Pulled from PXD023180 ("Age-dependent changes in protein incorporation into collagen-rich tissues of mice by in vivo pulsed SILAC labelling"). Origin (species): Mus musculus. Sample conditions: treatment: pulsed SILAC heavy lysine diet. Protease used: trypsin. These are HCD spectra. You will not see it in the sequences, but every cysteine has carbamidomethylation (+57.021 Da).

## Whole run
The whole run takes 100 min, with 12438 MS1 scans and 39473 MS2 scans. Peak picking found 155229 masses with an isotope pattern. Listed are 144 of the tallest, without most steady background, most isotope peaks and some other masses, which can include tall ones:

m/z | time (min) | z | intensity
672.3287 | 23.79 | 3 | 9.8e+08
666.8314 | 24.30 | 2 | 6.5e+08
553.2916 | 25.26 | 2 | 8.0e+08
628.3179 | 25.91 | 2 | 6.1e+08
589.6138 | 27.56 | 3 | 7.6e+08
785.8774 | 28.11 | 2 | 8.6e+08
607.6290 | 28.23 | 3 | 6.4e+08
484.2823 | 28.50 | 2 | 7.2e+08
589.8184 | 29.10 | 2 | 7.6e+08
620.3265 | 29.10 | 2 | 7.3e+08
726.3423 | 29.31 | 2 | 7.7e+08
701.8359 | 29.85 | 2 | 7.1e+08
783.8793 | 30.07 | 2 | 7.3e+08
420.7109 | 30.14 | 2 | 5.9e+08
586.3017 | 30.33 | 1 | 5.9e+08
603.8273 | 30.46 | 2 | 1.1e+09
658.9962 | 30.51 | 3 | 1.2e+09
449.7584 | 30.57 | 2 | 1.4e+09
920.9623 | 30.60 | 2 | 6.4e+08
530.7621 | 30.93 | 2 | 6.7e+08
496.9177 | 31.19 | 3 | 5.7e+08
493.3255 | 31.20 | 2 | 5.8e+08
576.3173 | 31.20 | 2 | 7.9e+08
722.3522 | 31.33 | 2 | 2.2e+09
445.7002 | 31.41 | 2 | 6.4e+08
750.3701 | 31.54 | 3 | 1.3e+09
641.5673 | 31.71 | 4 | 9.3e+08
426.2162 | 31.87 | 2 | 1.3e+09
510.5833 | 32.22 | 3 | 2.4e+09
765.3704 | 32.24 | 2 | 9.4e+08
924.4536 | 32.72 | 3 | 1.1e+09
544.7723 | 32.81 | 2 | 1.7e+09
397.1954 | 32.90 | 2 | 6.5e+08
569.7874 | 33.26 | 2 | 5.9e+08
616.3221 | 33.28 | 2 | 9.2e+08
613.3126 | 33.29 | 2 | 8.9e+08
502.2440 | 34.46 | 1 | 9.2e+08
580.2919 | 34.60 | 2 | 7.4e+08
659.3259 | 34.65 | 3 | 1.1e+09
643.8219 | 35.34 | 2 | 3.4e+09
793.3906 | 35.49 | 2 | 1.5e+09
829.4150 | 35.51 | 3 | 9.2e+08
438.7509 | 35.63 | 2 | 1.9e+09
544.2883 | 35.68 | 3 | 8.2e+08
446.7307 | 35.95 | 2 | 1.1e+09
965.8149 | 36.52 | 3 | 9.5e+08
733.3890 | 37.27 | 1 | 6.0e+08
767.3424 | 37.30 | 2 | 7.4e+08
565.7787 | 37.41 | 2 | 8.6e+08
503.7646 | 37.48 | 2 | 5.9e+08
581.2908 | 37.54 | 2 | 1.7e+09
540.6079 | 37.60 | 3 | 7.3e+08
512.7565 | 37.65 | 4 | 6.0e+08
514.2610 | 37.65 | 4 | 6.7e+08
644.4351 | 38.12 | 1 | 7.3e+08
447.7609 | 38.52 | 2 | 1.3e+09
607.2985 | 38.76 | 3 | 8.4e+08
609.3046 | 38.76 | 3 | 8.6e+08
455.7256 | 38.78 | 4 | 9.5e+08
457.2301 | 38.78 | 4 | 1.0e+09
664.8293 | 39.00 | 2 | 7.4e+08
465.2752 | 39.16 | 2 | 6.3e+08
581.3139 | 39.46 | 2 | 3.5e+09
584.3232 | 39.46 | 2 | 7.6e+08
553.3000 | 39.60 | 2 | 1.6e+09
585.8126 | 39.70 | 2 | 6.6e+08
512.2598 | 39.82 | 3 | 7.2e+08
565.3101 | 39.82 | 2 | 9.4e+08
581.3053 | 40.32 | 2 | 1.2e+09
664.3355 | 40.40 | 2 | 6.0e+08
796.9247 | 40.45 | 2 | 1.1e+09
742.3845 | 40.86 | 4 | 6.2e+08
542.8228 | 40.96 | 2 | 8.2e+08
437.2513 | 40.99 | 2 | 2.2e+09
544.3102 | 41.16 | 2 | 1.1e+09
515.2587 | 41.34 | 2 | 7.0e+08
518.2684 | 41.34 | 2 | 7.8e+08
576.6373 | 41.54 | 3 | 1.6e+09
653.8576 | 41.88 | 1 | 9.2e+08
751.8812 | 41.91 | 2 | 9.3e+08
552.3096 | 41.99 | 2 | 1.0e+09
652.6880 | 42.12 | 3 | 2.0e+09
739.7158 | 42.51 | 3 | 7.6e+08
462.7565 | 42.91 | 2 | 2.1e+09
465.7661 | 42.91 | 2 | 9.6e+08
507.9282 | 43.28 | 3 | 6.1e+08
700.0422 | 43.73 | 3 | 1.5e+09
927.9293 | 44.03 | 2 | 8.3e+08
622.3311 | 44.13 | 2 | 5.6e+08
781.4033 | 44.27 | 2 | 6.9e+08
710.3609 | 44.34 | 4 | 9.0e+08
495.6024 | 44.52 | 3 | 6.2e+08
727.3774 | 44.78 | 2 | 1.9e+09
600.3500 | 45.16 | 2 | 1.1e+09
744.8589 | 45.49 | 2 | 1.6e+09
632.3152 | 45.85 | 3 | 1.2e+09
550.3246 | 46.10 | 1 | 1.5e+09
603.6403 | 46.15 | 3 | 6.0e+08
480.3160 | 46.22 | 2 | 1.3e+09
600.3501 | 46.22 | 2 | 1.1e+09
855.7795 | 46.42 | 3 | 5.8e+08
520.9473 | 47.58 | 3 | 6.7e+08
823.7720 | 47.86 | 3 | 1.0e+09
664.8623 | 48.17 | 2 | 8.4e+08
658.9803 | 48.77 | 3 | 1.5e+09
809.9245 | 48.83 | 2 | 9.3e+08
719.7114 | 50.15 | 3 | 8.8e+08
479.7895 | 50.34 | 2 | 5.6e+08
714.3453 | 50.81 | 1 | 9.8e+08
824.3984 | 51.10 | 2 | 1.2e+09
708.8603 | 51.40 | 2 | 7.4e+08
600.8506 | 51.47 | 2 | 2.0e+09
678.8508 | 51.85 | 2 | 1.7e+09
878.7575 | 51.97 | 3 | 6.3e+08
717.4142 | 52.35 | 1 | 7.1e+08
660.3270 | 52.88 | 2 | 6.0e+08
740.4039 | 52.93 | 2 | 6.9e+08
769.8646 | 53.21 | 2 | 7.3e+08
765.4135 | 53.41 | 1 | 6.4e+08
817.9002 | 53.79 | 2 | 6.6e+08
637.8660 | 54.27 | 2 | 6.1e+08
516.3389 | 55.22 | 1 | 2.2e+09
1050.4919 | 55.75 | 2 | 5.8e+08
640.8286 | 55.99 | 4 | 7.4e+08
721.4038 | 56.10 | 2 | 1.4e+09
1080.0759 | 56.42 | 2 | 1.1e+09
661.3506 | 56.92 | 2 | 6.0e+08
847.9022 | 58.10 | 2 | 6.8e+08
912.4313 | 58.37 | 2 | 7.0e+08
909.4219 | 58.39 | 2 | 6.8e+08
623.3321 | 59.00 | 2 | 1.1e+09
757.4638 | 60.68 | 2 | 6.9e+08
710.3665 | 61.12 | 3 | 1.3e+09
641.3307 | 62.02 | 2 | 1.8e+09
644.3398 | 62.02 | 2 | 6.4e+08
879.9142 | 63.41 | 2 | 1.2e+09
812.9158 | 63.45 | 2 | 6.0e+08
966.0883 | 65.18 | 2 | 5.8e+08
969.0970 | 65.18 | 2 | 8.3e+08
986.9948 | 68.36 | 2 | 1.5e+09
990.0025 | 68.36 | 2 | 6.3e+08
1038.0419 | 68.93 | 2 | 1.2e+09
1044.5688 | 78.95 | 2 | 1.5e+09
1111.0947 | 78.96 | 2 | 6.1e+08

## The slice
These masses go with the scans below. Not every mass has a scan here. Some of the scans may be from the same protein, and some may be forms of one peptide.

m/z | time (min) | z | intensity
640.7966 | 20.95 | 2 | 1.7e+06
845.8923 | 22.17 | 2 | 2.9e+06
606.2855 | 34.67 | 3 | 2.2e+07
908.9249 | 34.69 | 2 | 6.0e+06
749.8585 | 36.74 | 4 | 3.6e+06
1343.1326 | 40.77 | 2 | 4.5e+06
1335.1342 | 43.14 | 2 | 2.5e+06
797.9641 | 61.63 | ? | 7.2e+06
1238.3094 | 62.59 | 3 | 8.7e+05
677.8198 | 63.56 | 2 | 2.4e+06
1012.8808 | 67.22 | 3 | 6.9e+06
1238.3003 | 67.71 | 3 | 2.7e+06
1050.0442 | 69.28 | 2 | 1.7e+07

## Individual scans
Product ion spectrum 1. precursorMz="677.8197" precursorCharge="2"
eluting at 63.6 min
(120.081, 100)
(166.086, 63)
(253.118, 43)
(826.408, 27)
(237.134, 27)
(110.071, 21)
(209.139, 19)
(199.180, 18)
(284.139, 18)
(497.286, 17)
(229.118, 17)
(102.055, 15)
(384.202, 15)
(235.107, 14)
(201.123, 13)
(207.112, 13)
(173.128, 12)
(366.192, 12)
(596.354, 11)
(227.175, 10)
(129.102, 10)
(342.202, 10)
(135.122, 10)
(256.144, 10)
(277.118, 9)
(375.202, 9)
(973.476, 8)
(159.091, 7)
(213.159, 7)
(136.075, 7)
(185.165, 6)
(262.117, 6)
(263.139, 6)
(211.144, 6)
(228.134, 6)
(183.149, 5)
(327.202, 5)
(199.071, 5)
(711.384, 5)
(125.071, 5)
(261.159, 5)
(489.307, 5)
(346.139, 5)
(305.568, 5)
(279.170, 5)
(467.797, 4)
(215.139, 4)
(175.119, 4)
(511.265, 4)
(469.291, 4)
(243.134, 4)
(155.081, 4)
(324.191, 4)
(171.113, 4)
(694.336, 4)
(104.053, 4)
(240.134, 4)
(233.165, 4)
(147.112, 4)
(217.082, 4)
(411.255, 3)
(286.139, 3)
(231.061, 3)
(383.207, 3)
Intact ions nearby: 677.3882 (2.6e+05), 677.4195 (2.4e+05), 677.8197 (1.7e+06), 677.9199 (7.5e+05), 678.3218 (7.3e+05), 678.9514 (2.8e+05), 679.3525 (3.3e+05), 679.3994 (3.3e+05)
Ion assignments:
y1+ +F 166.086
y2+ +S 253.118
b2+ +HV 237.134
b3+ +F 384.202
b4+ +I 497.286
b5+ +V 596.354
b6+ +D 711.384
b7+ +D 826.408
b8+ +F 973.476
y2-H2O+ 235.107
b3-H2O+ 366.192
a2+ 209.139
a4+ 469.291
internal IV-CO 185.165
internal ES-H2O 199.071
internal IV 213.159
internal ES 217.082
internal DD 231.061
internal FI-CO 233.165
internal FI 261.159
internal FE 277.118
imm(E) 102.055
imm(H) 110.071
imm(F) 120.081
Top hit: HVFIVDDFESF (confidence 0.99)
Protein: Collagen alpha-1(XII) chain (Col12a1, Q60847)

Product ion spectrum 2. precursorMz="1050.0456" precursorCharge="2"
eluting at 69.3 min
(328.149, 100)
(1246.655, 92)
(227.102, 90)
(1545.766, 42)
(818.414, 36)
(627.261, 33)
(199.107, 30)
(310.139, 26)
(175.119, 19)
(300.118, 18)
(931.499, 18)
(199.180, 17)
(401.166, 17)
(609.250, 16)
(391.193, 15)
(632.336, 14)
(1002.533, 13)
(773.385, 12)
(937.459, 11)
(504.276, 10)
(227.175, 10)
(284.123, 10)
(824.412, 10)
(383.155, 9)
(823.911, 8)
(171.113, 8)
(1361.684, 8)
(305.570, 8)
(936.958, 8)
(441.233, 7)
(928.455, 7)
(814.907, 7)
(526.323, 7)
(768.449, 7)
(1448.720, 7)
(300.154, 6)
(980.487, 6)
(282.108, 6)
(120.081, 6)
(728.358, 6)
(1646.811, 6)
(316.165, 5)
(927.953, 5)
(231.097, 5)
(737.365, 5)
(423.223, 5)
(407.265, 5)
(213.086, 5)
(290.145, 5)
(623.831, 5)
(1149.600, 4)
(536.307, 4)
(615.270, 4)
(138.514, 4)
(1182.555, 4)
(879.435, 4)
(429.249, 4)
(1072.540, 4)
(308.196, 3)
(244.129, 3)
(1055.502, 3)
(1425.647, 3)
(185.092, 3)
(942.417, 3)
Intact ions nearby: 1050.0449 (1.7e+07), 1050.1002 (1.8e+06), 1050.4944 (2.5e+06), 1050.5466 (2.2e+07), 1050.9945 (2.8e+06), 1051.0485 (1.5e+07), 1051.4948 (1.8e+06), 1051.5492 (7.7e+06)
Ion assignments:
y1+ +R 175.119
y2+ +D 290.145
y3+ +T 391.193
y4+ +I 504.276
y5+ +Q 632.336
y6+ +W 818.414
y7+ +I 931.499
y8+ +A 1002.533
y9+ +F 1149.600
y10+ +P 1246.655
y10++ 623.831
y11+ +D 1361.684
y12+ +S 1448.720
y13+ +P 1545.766
y13++ 773.385
y14+ +T 1646.811
y14++ 823.911
y16++ +PE 936.958
b2+ +LL 227.175
y14-H2O++ 814.907
y16-H2O++ 927.953
b5-H2O+ 536.307
a2+ 199.180
internal TP-CO 171.113
internal PS 185.092
internal TP 199.107
internal DP 213.086
internal PE 227.102
internal ET 231.097
internal PSD-H2O 282.108
internal PSD 300.118
internal PET-H2O 310.139
internal PFA 316.165
internal PET 328.149
internal TPSD 401.166
internal PFAI 429.249
internal LPET 441.233
internal PETPSD 627.261
imm(F) 120.081
y14++ isotope 824.412
y16-H2O++ isotope 928.455
y16++ isotope 937.459
Top hit: LLPETPSDPFAIWQITDR (confidence 0.99)
Protein: Collagen alpha-1(XII) chain (Col12a1, Q60847)

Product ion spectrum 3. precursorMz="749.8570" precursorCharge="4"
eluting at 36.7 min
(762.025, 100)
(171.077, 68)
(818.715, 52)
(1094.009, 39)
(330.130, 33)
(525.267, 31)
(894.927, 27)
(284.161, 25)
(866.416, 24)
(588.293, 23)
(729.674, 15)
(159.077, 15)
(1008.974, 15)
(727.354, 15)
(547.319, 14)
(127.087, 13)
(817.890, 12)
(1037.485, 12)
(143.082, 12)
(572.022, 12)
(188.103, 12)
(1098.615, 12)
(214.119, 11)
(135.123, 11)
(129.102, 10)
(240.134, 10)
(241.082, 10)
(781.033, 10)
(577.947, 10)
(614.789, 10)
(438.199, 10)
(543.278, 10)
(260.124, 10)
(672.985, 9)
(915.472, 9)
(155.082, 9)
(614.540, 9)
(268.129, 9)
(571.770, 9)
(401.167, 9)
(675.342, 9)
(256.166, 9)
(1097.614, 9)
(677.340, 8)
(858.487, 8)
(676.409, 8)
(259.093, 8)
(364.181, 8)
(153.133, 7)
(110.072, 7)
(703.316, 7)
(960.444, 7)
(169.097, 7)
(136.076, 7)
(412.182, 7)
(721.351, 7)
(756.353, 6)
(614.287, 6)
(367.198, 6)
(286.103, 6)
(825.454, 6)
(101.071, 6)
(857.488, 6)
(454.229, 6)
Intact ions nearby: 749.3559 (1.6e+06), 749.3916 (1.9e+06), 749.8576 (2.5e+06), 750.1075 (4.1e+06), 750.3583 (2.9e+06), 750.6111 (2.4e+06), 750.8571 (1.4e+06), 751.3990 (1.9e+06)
Ion assignments:
y6+ 588.293
y7+ +D 703.316
y13++ 675.342
y16++ +P[Oxidation]GD 817.890
y17++ +P 866.416
y17+++ 577.947
y18++ +G 894.927
y19++ +M 960.444
y20++ +P 1008.974
y20+++ 672.985
y21++ +G 1037.485
y22++ +P[Oxidation] 1094.009
y22+++ 729.674
y23+++ +P 762.025
y24+++ +G 781.033
y25+++ +P[Oxidation] 818.715
b2+ +TG 159.077
b3+ +T 260.124
b6+ +P[Oxidation]GL 543.278
b5-H2O+ 412.182
b6-H2O+ 525.267
internal GP-CO 127.087
internal P[Oxidation]G-CO 143.082
internal GP 155.082
internal P[Oxidation]G 171.077
internal P[Oxidation]GP 268.129
internal P[Oxidation]GL 284.161
internal P[Oxidation]GD 286.103
internal P[Oxidation]GPP[Oxidation]G 438.199
internal P[Oxidation]GLP[Oxidation]G 454.229
Top hit: TGTP[Oxidation]GLP[Oxidation]GPP[Oxidation]GPMGPP[Oxidation]GDRGFTGKDGAMGPR (confidence 0.65)
Protein: Collagen alpha-1(XII) chain (Col12a1, Q60847), if the peptide is right

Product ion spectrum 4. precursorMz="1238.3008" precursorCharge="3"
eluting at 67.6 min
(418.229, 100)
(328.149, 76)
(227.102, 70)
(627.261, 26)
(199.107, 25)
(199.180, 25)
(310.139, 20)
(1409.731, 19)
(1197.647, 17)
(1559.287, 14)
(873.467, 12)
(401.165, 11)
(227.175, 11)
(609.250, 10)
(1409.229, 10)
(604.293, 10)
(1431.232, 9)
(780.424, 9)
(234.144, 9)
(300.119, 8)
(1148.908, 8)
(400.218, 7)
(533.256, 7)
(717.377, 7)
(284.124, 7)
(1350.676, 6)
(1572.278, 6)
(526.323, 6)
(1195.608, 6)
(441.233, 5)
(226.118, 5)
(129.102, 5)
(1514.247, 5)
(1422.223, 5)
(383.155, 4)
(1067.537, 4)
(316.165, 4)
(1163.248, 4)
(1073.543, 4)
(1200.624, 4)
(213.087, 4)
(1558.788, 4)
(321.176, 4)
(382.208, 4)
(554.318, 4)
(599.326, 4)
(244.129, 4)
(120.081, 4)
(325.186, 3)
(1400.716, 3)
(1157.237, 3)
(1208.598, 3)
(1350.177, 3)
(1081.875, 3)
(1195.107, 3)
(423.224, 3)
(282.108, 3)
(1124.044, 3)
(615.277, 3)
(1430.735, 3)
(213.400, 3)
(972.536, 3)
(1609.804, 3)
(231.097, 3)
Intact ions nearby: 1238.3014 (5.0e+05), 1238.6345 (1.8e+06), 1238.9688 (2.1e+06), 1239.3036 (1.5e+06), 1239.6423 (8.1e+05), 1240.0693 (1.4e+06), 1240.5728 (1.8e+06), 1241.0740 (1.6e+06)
Ion assignments:
y2+ +SK 234.144
y3+ +S 321.176
y4+ +P 418.229
y5+ +D 533.256
y6+ +A 604.293
y7+ +I 717.377
y9+ +GV 873.467
y10+ +V 972.536
y12+ +PQ 1197.647
y12++ 599.326
y25++ 1430.735
b2+ +LL 227.175
b5+ +PET 554.318
y1-H2O+ 129.102
y4-H2O+ 400.218
y25-NH3++ 1422.223
a2+ 199.180
a5+ 526.323
internal PSD-H2O 282.108
internal ADP 284.124
internal PSD 300.119
internal PET-H2O 310.139
internal PFA 316.165
internal PQV 325.186
internal PET 328.149
internal PQVG 382.208
internal TPSD 401.165
internal LPET 441.233
internal PSDPFA 615.277
internal PETPSD 627.261
imm(F) 120.081
y25++ isotope 1431.232
Top hit: LLPETPSDPFAIWQITDRDYR[Deamidated]PQVGVIADPSSK (confidence 0.35)
Protein: Collagen alpha-1(XII) chain (Col12a1, Q60847), if the peptide is right

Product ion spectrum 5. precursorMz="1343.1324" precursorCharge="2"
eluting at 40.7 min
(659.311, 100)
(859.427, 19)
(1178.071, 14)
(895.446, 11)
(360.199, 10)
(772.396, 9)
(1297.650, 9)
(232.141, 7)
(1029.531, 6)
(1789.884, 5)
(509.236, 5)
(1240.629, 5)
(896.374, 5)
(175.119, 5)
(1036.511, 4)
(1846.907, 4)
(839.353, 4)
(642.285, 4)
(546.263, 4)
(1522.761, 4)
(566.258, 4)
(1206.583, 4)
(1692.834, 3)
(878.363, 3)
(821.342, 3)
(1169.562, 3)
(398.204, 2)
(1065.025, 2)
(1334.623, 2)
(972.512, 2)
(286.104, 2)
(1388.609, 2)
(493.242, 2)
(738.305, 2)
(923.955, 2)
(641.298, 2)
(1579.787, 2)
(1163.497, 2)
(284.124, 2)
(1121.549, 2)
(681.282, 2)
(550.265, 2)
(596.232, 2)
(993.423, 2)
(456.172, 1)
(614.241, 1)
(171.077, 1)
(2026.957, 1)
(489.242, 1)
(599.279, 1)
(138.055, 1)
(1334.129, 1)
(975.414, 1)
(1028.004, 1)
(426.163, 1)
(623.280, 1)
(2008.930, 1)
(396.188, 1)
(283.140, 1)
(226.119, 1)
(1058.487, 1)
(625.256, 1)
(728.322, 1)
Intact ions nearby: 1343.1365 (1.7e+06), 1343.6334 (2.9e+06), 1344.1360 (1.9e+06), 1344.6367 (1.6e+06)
Ion assignments:
y1+ +R 175.119
y2+ +G 232.141
y3+ +Q 360.199
y4+ +E 489.242
y5+ +G 546.263
y6+ +P[Oxidation] 659.311
y7+ +I 772.396
y8+ +S 859.427
y9+ +L 972.512
y10+ +G 1029.531
y12+ +PN 1240.629
y13+ +G 1297.650
y15+ +PQ 1522.761
y16+ +G 1579.787
y17+ +P[Oxidation] 1692.834
y18+ +P 1789.884
y18++ 895.446
y19+ +G 1846.907
y19++ 923.955
y21++ +PQ 1036.511
y22++ +G 1065.025
y23++ +P[Oxidation] 1121.549
y24++ +P[Oxidation] 1178.071
y25++ +G 1206.583
b7+ 614.241
b9+ +PQ 839.353
b10+ +G 896.374
b11+ +P 993.423
b13+ +P[Oxidation]G 1163.497
b15+ +PQ 1388.609
b22+ 2026.957
y6-H2O+ 641.298
y6-NH3+ 642.285
y21-NH3++ 1028.004
y24-NH3++ 1169.562
b5-H2O+ 426.163
b7-H2O+ 596.232
b9-H2O+ 821.342
b10-H2O+ 878.363
b11-H2O+ 975.414
b22-H2O+ 2008.930
prec-H2O++ 1334.129
prec-NH3++ 1334.623
internal GP[Oxidation] 171.077
internal PQ 226.119
internal GPQ 283.140
internal GP[Oxidation]P[Oxidation] 284.124
internal P[Oxidation]GPQ 396.188
internal PQGPP[Oxidation] 493.242
internal P[Oxidation]P[Oxidation]GPQ 509.236
internal P[Oxidation]GPQGP 550.265
internal P[Oxidation]P[Oxidation]GPQG 566.258
Top hit: GDTGP[Oxidation]P[Oxidation]GPQGPP[Oxidation]GPQGPNGLSIP[Oxidation]GEQGR (confidence 0.90)
Protein: Collagen alpha-1(XII) chain (Col12a1, Q60847)

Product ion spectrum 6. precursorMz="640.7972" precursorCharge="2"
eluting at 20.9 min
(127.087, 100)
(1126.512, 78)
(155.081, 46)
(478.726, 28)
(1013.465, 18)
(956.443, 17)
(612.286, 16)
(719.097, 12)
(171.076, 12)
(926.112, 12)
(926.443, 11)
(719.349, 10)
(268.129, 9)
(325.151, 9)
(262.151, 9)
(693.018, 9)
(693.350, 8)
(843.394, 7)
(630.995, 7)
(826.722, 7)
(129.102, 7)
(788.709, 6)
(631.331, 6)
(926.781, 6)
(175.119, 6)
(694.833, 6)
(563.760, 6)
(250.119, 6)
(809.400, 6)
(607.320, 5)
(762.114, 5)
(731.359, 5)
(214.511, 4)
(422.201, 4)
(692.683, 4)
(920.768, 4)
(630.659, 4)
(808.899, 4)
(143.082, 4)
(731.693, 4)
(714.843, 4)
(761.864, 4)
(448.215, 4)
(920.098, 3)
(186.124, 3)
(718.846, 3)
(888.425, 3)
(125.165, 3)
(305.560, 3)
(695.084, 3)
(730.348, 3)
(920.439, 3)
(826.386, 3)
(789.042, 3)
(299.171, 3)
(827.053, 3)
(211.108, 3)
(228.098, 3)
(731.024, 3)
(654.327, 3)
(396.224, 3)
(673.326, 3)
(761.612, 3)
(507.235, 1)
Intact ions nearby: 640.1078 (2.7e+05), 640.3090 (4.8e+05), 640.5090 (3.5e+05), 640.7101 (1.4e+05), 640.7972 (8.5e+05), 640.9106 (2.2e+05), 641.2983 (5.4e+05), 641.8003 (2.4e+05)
Ion assignments:
y1+ +R 175.119
y2+ +S 262.151
y4+ +GE 448.215
y6+ +PQ 673.326
y7+ +G 730.348
y8+ +P[Oxidation] 843.394
y8++ 422.201
y9+ +P[Oxidation] 956.443
y9++ 478.726
y10+ +G 1013.465
y10++ 507.235
y11+ +P[Oxidation] 1126.512
y11++ 563.760
y12++ +P 612.286
b2+ +GP 155.081
b3+ +P[Oxidation] 268.129
b4+ +G 325.151
b3-H2O+ 250.119
a2+ 127.087
internal P[Oxidation]G-CO 143.082
internal P[Oxidation]G 171.076
internal PP[Oxidation] 211.108
Top hit: GPP[Oxidation]GP[Oxidation]P[Oxidation]GPQGESR (confidence 0.90)
Protein: Collagen alpha-1(XII) chain (Col12a1, Q60847)

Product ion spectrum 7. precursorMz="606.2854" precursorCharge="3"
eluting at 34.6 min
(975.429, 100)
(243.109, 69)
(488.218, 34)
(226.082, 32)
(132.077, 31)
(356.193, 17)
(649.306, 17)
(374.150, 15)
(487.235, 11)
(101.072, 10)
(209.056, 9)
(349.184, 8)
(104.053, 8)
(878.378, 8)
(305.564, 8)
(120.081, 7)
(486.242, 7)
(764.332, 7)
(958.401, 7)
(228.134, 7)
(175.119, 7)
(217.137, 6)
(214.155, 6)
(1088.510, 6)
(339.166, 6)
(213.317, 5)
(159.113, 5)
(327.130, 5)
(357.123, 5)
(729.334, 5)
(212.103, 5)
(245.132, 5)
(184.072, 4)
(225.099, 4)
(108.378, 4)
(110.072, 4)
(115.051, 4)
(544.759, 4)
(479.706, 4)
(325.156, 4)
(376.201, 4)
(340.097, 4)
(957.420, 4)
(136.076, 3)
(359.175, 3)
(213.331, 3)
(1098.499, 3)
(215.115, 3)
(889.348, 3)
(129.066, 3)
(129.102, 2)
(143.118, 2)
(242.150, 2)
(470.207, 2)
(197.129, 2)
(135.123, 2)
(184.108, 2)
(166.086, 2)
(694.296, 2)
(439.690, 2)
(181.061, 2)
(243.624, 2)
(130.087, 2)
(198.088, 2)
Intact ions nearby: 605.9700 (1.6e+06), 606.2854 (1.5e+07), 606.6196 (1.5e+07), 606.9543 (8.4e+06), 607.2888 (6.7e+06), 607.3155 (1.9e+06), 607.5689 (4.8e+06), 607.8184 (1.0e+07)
Ion assignments:
y1+ +R 175.119
y3+ +SS 349.184
y4+ +H 486.242
y4++ 243.624
y5+ +Y 649.306
y5++ 325.156
y6+ +D 764.332
y7+ +N 878.378
y7++ 439.690
y8+ +P 975.429
y8++ 488.218
y9+ +I 1088.510
y9++ 544.759
b2+ +NQ 243.109
b3+ +M 374.150
b4+ +L 487.235
b6+ +NQ 729.334
y8-H2O+ 957.420
y8-NH3+ 958.401
y8-NH3++ 479.706
b2-H2O+ 225.099
b2-NH3+ 226.082
b3-NH3+ 357.123
b4-NH3+ 470.207
a2+ 215.115
internal PN-CO 184.108
internal PN 212.103
internal QI-CO 214.155
internal ML-CO 217.137
internal LN 228.134
internal QI 242.150
internal ML 245.132
internal PND 327.130
internal LNQ 356.193
internal MLN 359.175
imm(Q) 101.072
imm(M) 104.053
imm(H) 110.072
imm(Y) 136.076
Top hit: NQMLNQIPNDYHSSR (confidence 0.99)
Protein: Collagen alpha-1(XII) chain (Col12a1, Q60847)

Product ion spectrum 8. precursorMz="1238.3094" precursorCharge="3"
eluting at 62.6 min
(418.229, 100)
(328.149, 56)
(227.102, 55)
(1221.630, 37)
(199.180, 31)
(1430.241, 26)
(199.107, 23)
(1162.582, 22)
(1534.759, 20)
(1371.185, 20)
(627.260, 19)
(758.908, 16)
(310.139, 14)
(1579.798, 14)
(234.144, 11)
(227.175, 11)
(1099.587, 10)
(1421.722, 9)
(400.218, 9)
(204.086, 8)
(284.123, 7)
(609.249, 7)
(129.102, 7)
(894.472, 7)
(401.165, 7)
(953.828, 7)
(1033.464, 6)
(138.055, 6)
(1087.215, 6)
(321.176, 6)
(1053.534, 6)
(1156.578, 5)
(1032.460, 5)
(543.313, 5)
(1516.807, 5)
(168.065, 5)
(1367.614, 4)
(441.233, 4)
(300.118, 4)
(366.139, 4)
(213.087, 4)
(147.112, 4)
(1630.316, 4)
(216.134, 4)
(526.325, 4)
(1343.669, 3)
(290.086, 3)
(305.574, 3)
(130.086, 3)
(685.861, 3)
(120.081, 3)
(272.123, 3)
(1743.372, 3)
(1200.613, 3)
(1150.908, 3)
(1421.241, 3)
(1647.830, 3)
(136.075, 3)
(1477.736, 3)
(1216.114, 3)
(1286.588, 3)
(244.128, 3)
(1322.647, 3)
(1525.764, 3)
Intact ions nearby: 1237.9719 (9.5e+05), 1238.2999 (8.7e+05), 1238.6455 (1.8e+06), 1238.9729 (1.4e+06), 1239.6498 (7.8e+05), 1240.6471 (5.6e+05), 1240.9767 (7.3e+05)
Ion assignments:
y1+ +K 147.112
y2+ +S 234.144
y3+ +S 321.176
y4+ +P 418.229
y14+ 1516.807
y14++ 758.908
y16++ +RD 894.472
y21++ 1216.114
y25++ 1430.241
y28++ +PSD 1579.798
y29++ +T 1630.316
y31++ +PE 1743.372
y31+++ 1162.582
b2+ +LL 227.175
b29++ 1647.830
y1-H2O+ 129.102
y1-NH3+ 130.086
y2-H2O+ 216.134
y4-H2O+ 400.218
y25-H2O++ 1421.241
y25-NH3++ 1421.722
a2+ 199.180
internal PSS 272.123
internal ADP 284.123
internal PSD 300.118
internal PET-H2O 310.139
internal PET 328.149
internal TPSD 401.165
internal LPET 441.233
internal PETPSD 627.260
imm(F) 120.081
imm(Y) 136.075
Top hit: LLPETPSDPFAIWQITDRDYRPQVGVIADPSSK selected as M+1 (confidence 0.90)
Protein: Collagen alpha-1(XII) chain (Col12a1, Q60847)

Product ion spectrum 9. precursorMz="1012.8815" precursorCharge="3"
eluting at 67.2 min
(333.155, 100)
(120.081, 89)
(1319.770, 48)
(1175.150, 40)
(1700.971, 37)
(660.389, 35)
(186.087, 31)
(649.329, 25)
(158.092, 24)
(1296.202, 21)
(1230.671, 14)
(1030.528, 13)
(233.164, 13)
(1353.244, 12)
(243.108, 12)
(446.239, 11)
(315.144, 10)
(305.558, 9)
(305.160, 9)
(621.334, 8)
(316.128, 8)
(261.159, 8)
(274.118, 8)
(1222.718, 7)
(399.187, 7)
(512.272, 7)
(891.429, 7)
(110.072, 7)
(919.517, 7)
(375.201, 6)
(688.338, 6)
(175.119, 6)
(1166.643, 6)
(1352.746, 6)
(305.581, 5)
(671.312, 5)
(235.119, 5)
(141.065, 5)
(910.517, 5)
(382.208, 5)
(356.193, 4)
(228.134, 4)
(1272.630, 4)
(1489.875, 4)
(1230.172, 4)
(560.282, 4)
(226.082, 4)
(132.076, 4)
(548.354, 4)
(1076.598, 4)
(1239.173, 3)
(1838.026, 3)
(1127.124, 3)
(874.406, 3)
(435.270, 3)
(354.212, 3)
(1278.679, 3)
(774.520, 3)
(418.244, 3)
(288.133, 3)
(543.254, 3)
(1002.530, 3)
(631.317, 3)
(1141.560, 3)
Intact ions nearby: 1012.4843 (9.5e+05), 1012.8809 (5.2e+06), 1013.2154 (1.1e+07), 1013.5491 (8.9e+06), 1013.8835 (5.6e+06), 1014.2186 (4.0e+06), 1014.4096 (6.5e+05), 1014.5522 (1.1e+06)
Ion assignments:
y1+ +R 175.119
y3+ +LF 435.270
y4+ +L 548.354
y6+ +II 774.520
y10+ 1222.718
y11+ +P 1319.770
y11++ 660.389
y13+ +GL 1489.875
y15+ +PN 1700.971
y16+ +H 1838.026
y16++ 919.517
y21++ 1175.150
y22++ +Q 1239.173
y23++ +N 1296.202
y24++ +I 1352.746
b2+ +NA 186.087
b3+ +F 333.155
b4+ +I 446.239
b5+ +N 560.282
b6+ +Q 688.338
y3-NH3+ 418.244
y16-H2O++ 910.517
y21-NH3++ 1166.643
y22-H2O++ 1230.172
y22-NH3++ 1230.671
b3-H2O+ 315.144
b3-NH3+ 316.128
b5-NH3+ 543.254
b6-NH3+ 671.312
a2+ 158.092
a3+ 305.160
internal IN 228.134
internal FI-CO 233.164
internal HP 235.119
internal NQ 243.108
internal FI 261.159
internal INQ 356.193
internal FIN 375.201
internal PNGL 382.208
internal PTAE 399.187
internal PTAEL 512.272
internal PTAELH 649.329
imm(H) 110.072
imm(F) 120.081
y24++ isotope 1353.244
Top hit: NAFINQPTAELHPNGLPPSYTIILLFR (confidence 0.99)
Protein: Collagen alpha-1(XII) chain (Col12a1, Q60847)

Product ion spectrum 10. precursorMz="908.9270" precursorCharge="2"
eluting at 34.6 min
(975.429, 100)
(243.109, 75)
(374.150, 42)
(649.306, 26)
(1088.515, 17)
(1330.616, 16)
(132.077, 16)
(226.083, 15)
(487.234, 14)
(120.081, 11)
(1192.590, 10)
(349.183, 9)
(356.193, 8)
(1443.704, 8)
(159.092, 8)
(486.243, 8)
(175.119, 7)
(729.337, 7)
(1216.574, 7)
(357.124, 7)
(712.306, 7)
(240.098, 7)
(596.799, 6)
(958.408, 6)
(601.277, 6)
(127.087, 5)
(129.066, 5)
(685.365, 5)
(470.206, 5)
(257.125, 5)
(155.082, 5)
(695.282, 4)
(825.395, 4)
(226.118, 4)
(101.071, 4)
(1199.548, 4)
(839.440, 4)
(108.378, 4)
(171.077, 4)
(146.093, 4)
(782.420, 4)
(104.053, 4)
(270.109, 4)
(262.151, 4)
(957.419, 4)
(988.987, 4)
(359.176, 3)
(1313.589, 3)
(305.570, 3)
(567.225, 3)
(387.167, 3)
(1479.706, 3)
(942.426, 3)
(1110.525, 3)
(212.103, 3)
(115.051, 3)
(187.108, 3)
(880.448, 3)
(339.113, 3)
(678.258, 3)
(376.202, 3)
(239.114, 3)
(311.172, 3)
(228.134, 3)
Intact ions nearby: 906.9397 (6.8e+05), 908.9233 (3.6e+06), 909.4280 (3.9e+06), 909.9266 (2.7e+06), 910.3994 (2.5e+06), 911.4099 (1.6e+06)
The same neutral mass as scan 7, in a different charge state and at about the same time. The peaks in common include scan 7's b4+, b6+, y1+, y3+, y4+, y5+, y8+ and y9+.
Ion assignments:
y1+ +R 175.119
y2+ +S 262.151
y3+ +S 349.183
y4+ +H 486.243
y5+ +Y 649.306
y8+ +PND 975.429
y9+ +I 1088.515
y10+ +Q 1216.574
y11+ +N 1330.616
y12+ +L 1443.704
b2+ +NQ 243.109
b3+ +M 374.150
b4+ +L 487.234
b5+ +N 601.277
b6+ +Q 729.337
y8-H2O+ 957.419
y8-NH3+ 958.408
y10-NH3+ 1199.548
b2-NH3+ 226.083
b3-NH3+ 357.124
b4-NH3+ 470.206
b6-NH3+ 712.306
b7-NH3+ 825.395
b11-H2O+ 1313.589
internal PN 212.103
internal LN 228.134
internal LNQ 356.193
internal MLN 359.176
imm(Q) 101.071
imm(M) 104.053
Top hit: NQMLNQIPNDYHSSR (confidence 0.99)
Protein: Collagen alpha-1(XII) chain (Col12a1, Q60847)

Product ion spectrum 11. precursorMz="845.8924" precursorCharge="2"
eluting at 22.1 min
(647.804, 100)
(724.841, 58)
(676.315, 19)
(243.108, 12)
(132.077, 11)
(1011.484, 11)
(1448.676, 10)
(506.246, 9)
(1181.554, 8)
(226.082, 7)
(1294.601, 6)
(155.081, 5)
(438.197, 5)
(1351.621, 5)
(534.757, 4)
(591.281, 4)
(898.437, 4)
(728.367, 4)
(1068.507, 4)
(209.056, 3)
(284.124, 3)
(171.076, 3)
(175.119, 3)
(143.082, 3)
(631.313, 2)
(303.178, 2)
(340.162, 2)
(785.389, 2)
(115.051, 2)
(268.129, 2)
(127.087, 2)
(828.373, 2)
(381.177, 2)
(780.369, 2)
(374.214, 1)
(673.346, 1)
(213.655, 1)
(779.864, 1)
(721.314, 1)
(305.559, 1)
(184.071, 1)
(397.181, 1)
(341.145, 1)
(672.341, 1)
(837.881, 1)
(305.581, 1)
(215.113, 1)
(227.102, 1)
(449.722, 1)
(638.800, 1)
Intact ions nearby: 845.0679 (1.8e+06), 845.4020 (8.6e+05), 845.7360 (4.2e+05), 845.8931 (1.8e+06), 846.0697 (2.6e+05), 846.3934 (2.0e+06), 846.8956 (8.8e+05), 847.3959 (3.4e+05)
Ion assignments:
y1+ +R 175.119
y3+ +GA 303.178
y4+ +A 374.214
y7+ +P[Oxidation]GS 631.313
y8+ +P 728.367
y9+ +G 785.389
y10+ +P[Oxidation] 898.437
y10++ 449.722
y11+ +P[Oxidation] 1011.484
y11++ 506.246
y12+ +G 1068.507
y12++ 534.757
y13+ +P[Oxidation] 1181.554
y13++ 591.281
y14+ +P[Oxidation] 1294.601
y14++ 647.804
y15+ +G 1351.621
y15++ 676.315
y16+ +P 1448.676
y16++ 724.841
b2+ +NQ 243.108
b3+ +P 340.162
b4+ +G 397.181
y14-H2O++ 638.800
y17-H2O++ 779.864
b2-NH3+ 226.082
a2+ 215.113
internal PG-CO 127.087
internal GP[Oxidation]-CO 143.082
internal PG 155.081
internal GP[Oxidation] 171.076
internal P[Oxidation]P[Oxidation] 227.102
internal PGP[Oxidation] 268.129
internal GP[Oxidation]P[Oxidation] 284.124
internal GP[Oxidation]P[Oxidation]G 341.145
internal PGP[Oxidation]P[Oxidation] 381.177
internal PGP[Oxidation]P[Oxidation]G 438.197
y17-H2O++ isotope 780.369
Top hit: NQPGP[Oxidation]P[Oxidation]GP[Oxidation]P[Oxidation]GPP[Oxidation]GSAGAR (confidence 0.75)
Protein: Collagen alpha-1(XII) chain (Col12a1, Q60847), if the peptide is right

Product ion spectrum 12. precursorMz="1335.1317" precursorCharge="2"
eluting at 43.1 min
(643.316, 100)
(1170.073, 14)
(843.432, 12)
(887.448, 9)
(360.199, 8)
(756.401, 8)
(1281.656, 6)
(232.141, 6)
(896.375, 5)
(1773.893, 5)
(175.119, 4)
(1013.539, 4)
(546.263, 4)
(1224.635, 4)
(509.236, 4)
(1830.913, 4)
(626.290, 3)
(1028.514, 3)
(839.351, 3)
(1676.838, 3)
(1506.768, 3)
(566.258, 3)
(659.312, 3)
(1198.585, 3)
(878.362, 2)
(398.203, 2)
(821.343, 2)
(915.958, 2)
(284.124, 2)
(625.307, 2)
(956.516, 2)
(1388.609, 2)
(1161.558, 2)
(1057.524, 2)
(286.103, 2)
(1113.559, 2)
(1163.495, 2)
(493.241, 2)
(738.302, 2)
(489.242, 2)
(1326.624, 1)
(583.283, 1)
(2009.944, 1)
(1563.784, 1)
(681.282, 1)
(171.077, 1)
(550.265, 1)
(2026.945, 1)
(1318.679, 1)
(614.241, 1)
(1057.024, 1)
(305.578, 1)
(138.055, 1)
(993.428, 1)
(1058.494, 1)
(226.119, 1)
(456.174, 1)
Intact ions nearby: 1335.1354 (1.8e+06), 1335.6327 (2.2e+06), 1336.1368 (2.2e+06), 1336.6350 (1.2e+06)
Against scan 5, the neutral mass is about 16.00 Da lighter. Shared peaks include that scan's b13+, b15+, b22+, y1+, y2+, y3+, y4+ and y5+. Moved by the same mass: scan 5's y6+ to 643.316, y7+ to 756.401, y8+ to 843.432, y9+ to 956.516, y10+ to 1013.539.
Ion assignments:
y1+ +R 175.119
y2+ +G 232.141
y3+ +Q 360.199
y4+ +E 489.242
y5+ +G 546.263
y6+ +P 643.316
y7+ +I 756.401
y8+ +S 843.432
y9+ +L 956.516
y10+ +G 1013.539
y12+ +PN 1224.635
y13+ +G 1281.656
y15+ +PQ 1506.768
y16+ +G 1563.784
y17+ +P[Oxidation] 1676.838
y18+ +P 1773.893
y18++ 887.448
y19+ +G 1830.913
y19++ 915.958
y21++ +PQ 1028.514
y22++ +G 1057.024
y23++ +P[Oxidation] 1113.559
y24++ +P[Oxidation] 1170.073
y25++ +G 1198.585
b7+ 614.241
b9+ +PQ 839.351
b10+ +G 896.375
b11+ +P 993.428
b13+ +P[Oxidation]G 1163.495
b15+ +PQ 1388.609
b22+ 2026.945
y6-H2O+ 625.307
y6-NH3+ 626.290
y24-NH3++ 1161.558
b9-H2O+ 821.343
b10-H2O+ 878.362
prec-NH3++ 1326.624
internal GP[Oxidation] 171.077
internal PQ 226.119
internal GP[Oxidation]P[Oxidation] 284.124
internal PQGPP[Oxidation] 493.241
internal P[Oxidation]P[Oxidation]GPQ 509.236
internal P[Oxidation]GPQGP 550.265
internal P[Oxidation]P[Oxidation]GPQG 566.258
y22++ isotope 1057.524
Top hit: GDTGP[Oxidation]P[Oxidation]GPQGPP[Oxidation]GPQGPNGLSIPGEQGR (confidence 0.90)
Protein: Collagen alpha-1(XII) chain (Col12a1, Q60847)

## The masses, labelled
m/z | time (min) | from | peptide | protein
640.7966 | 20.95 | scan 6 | GPP[Oxidation]GP[Oxidation]P[Oxidation]GPQGESR | Col12a1
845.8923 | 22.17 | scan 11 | NQPGP[Oxidation]P[Oxidation]GP[Oxidation]P[Oxidation]GPP[Oxidation]GSAGAR (uncertain) | Col12a1, if the peptide is right
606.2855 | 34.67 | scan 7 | NQMLNQIPNDYHSSR | Col12a1
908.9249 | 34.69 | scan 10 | NQMLNQIPNDYHSSR | Col12a1
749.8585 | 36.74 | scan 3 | TGTP[Oxidation]GLP[Oxidation]GPP[Oxidation]GPMGPP[Oxidation]GDRGFTGKDGAMGPR (uncertain) | Col12a1, if the peptide is right
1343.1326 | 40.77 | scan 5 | GDTGP[Oxidation]P[Oxidation]GPQGPP[Oxidation]GPQGPNGLSIP[Oxidation]GEQGR | Col12a1
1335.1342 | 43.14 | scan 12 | GDTGP[Oxidation]P[Oxidation]GPQGPP[Oxidation]GPQGPNGLSIPGEQGR | Col12a1
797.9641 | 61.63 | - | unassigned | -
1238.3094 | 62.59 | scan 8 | LLPETPSDPFAIWQITDRDYRPQVGVIADPSSK selected as M+1 | Col12a1
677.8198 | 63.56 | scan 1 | HVFIVDDFESF | Col12a1
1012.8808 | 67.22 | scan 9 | NAFINQPTAELHPNGLPPSYTIILLFR | Col12a1
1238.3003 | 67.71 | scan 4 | LLPETPSDPFAIWQITDRDYR[Deamidated]PQVGVIADPSSK (only a guess) | Col12a1, if the peptide is right
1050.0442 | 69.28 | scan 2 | LLPETPSDPFAIWQITDR | Col12a1

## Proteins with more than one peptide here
- Scans 1, 2, 5, 6, 7, 8, 9, 10 and 12: 7 peptides of Collagen alpha-1(XII) chain (Col12a1, Q60847). These scans cover residues 2481-2491, 2560-2619, 2782-2809, 2926-2940 and 3000-3012 of its 3120 residues. Scans 3, 4 and 11 may belong here too.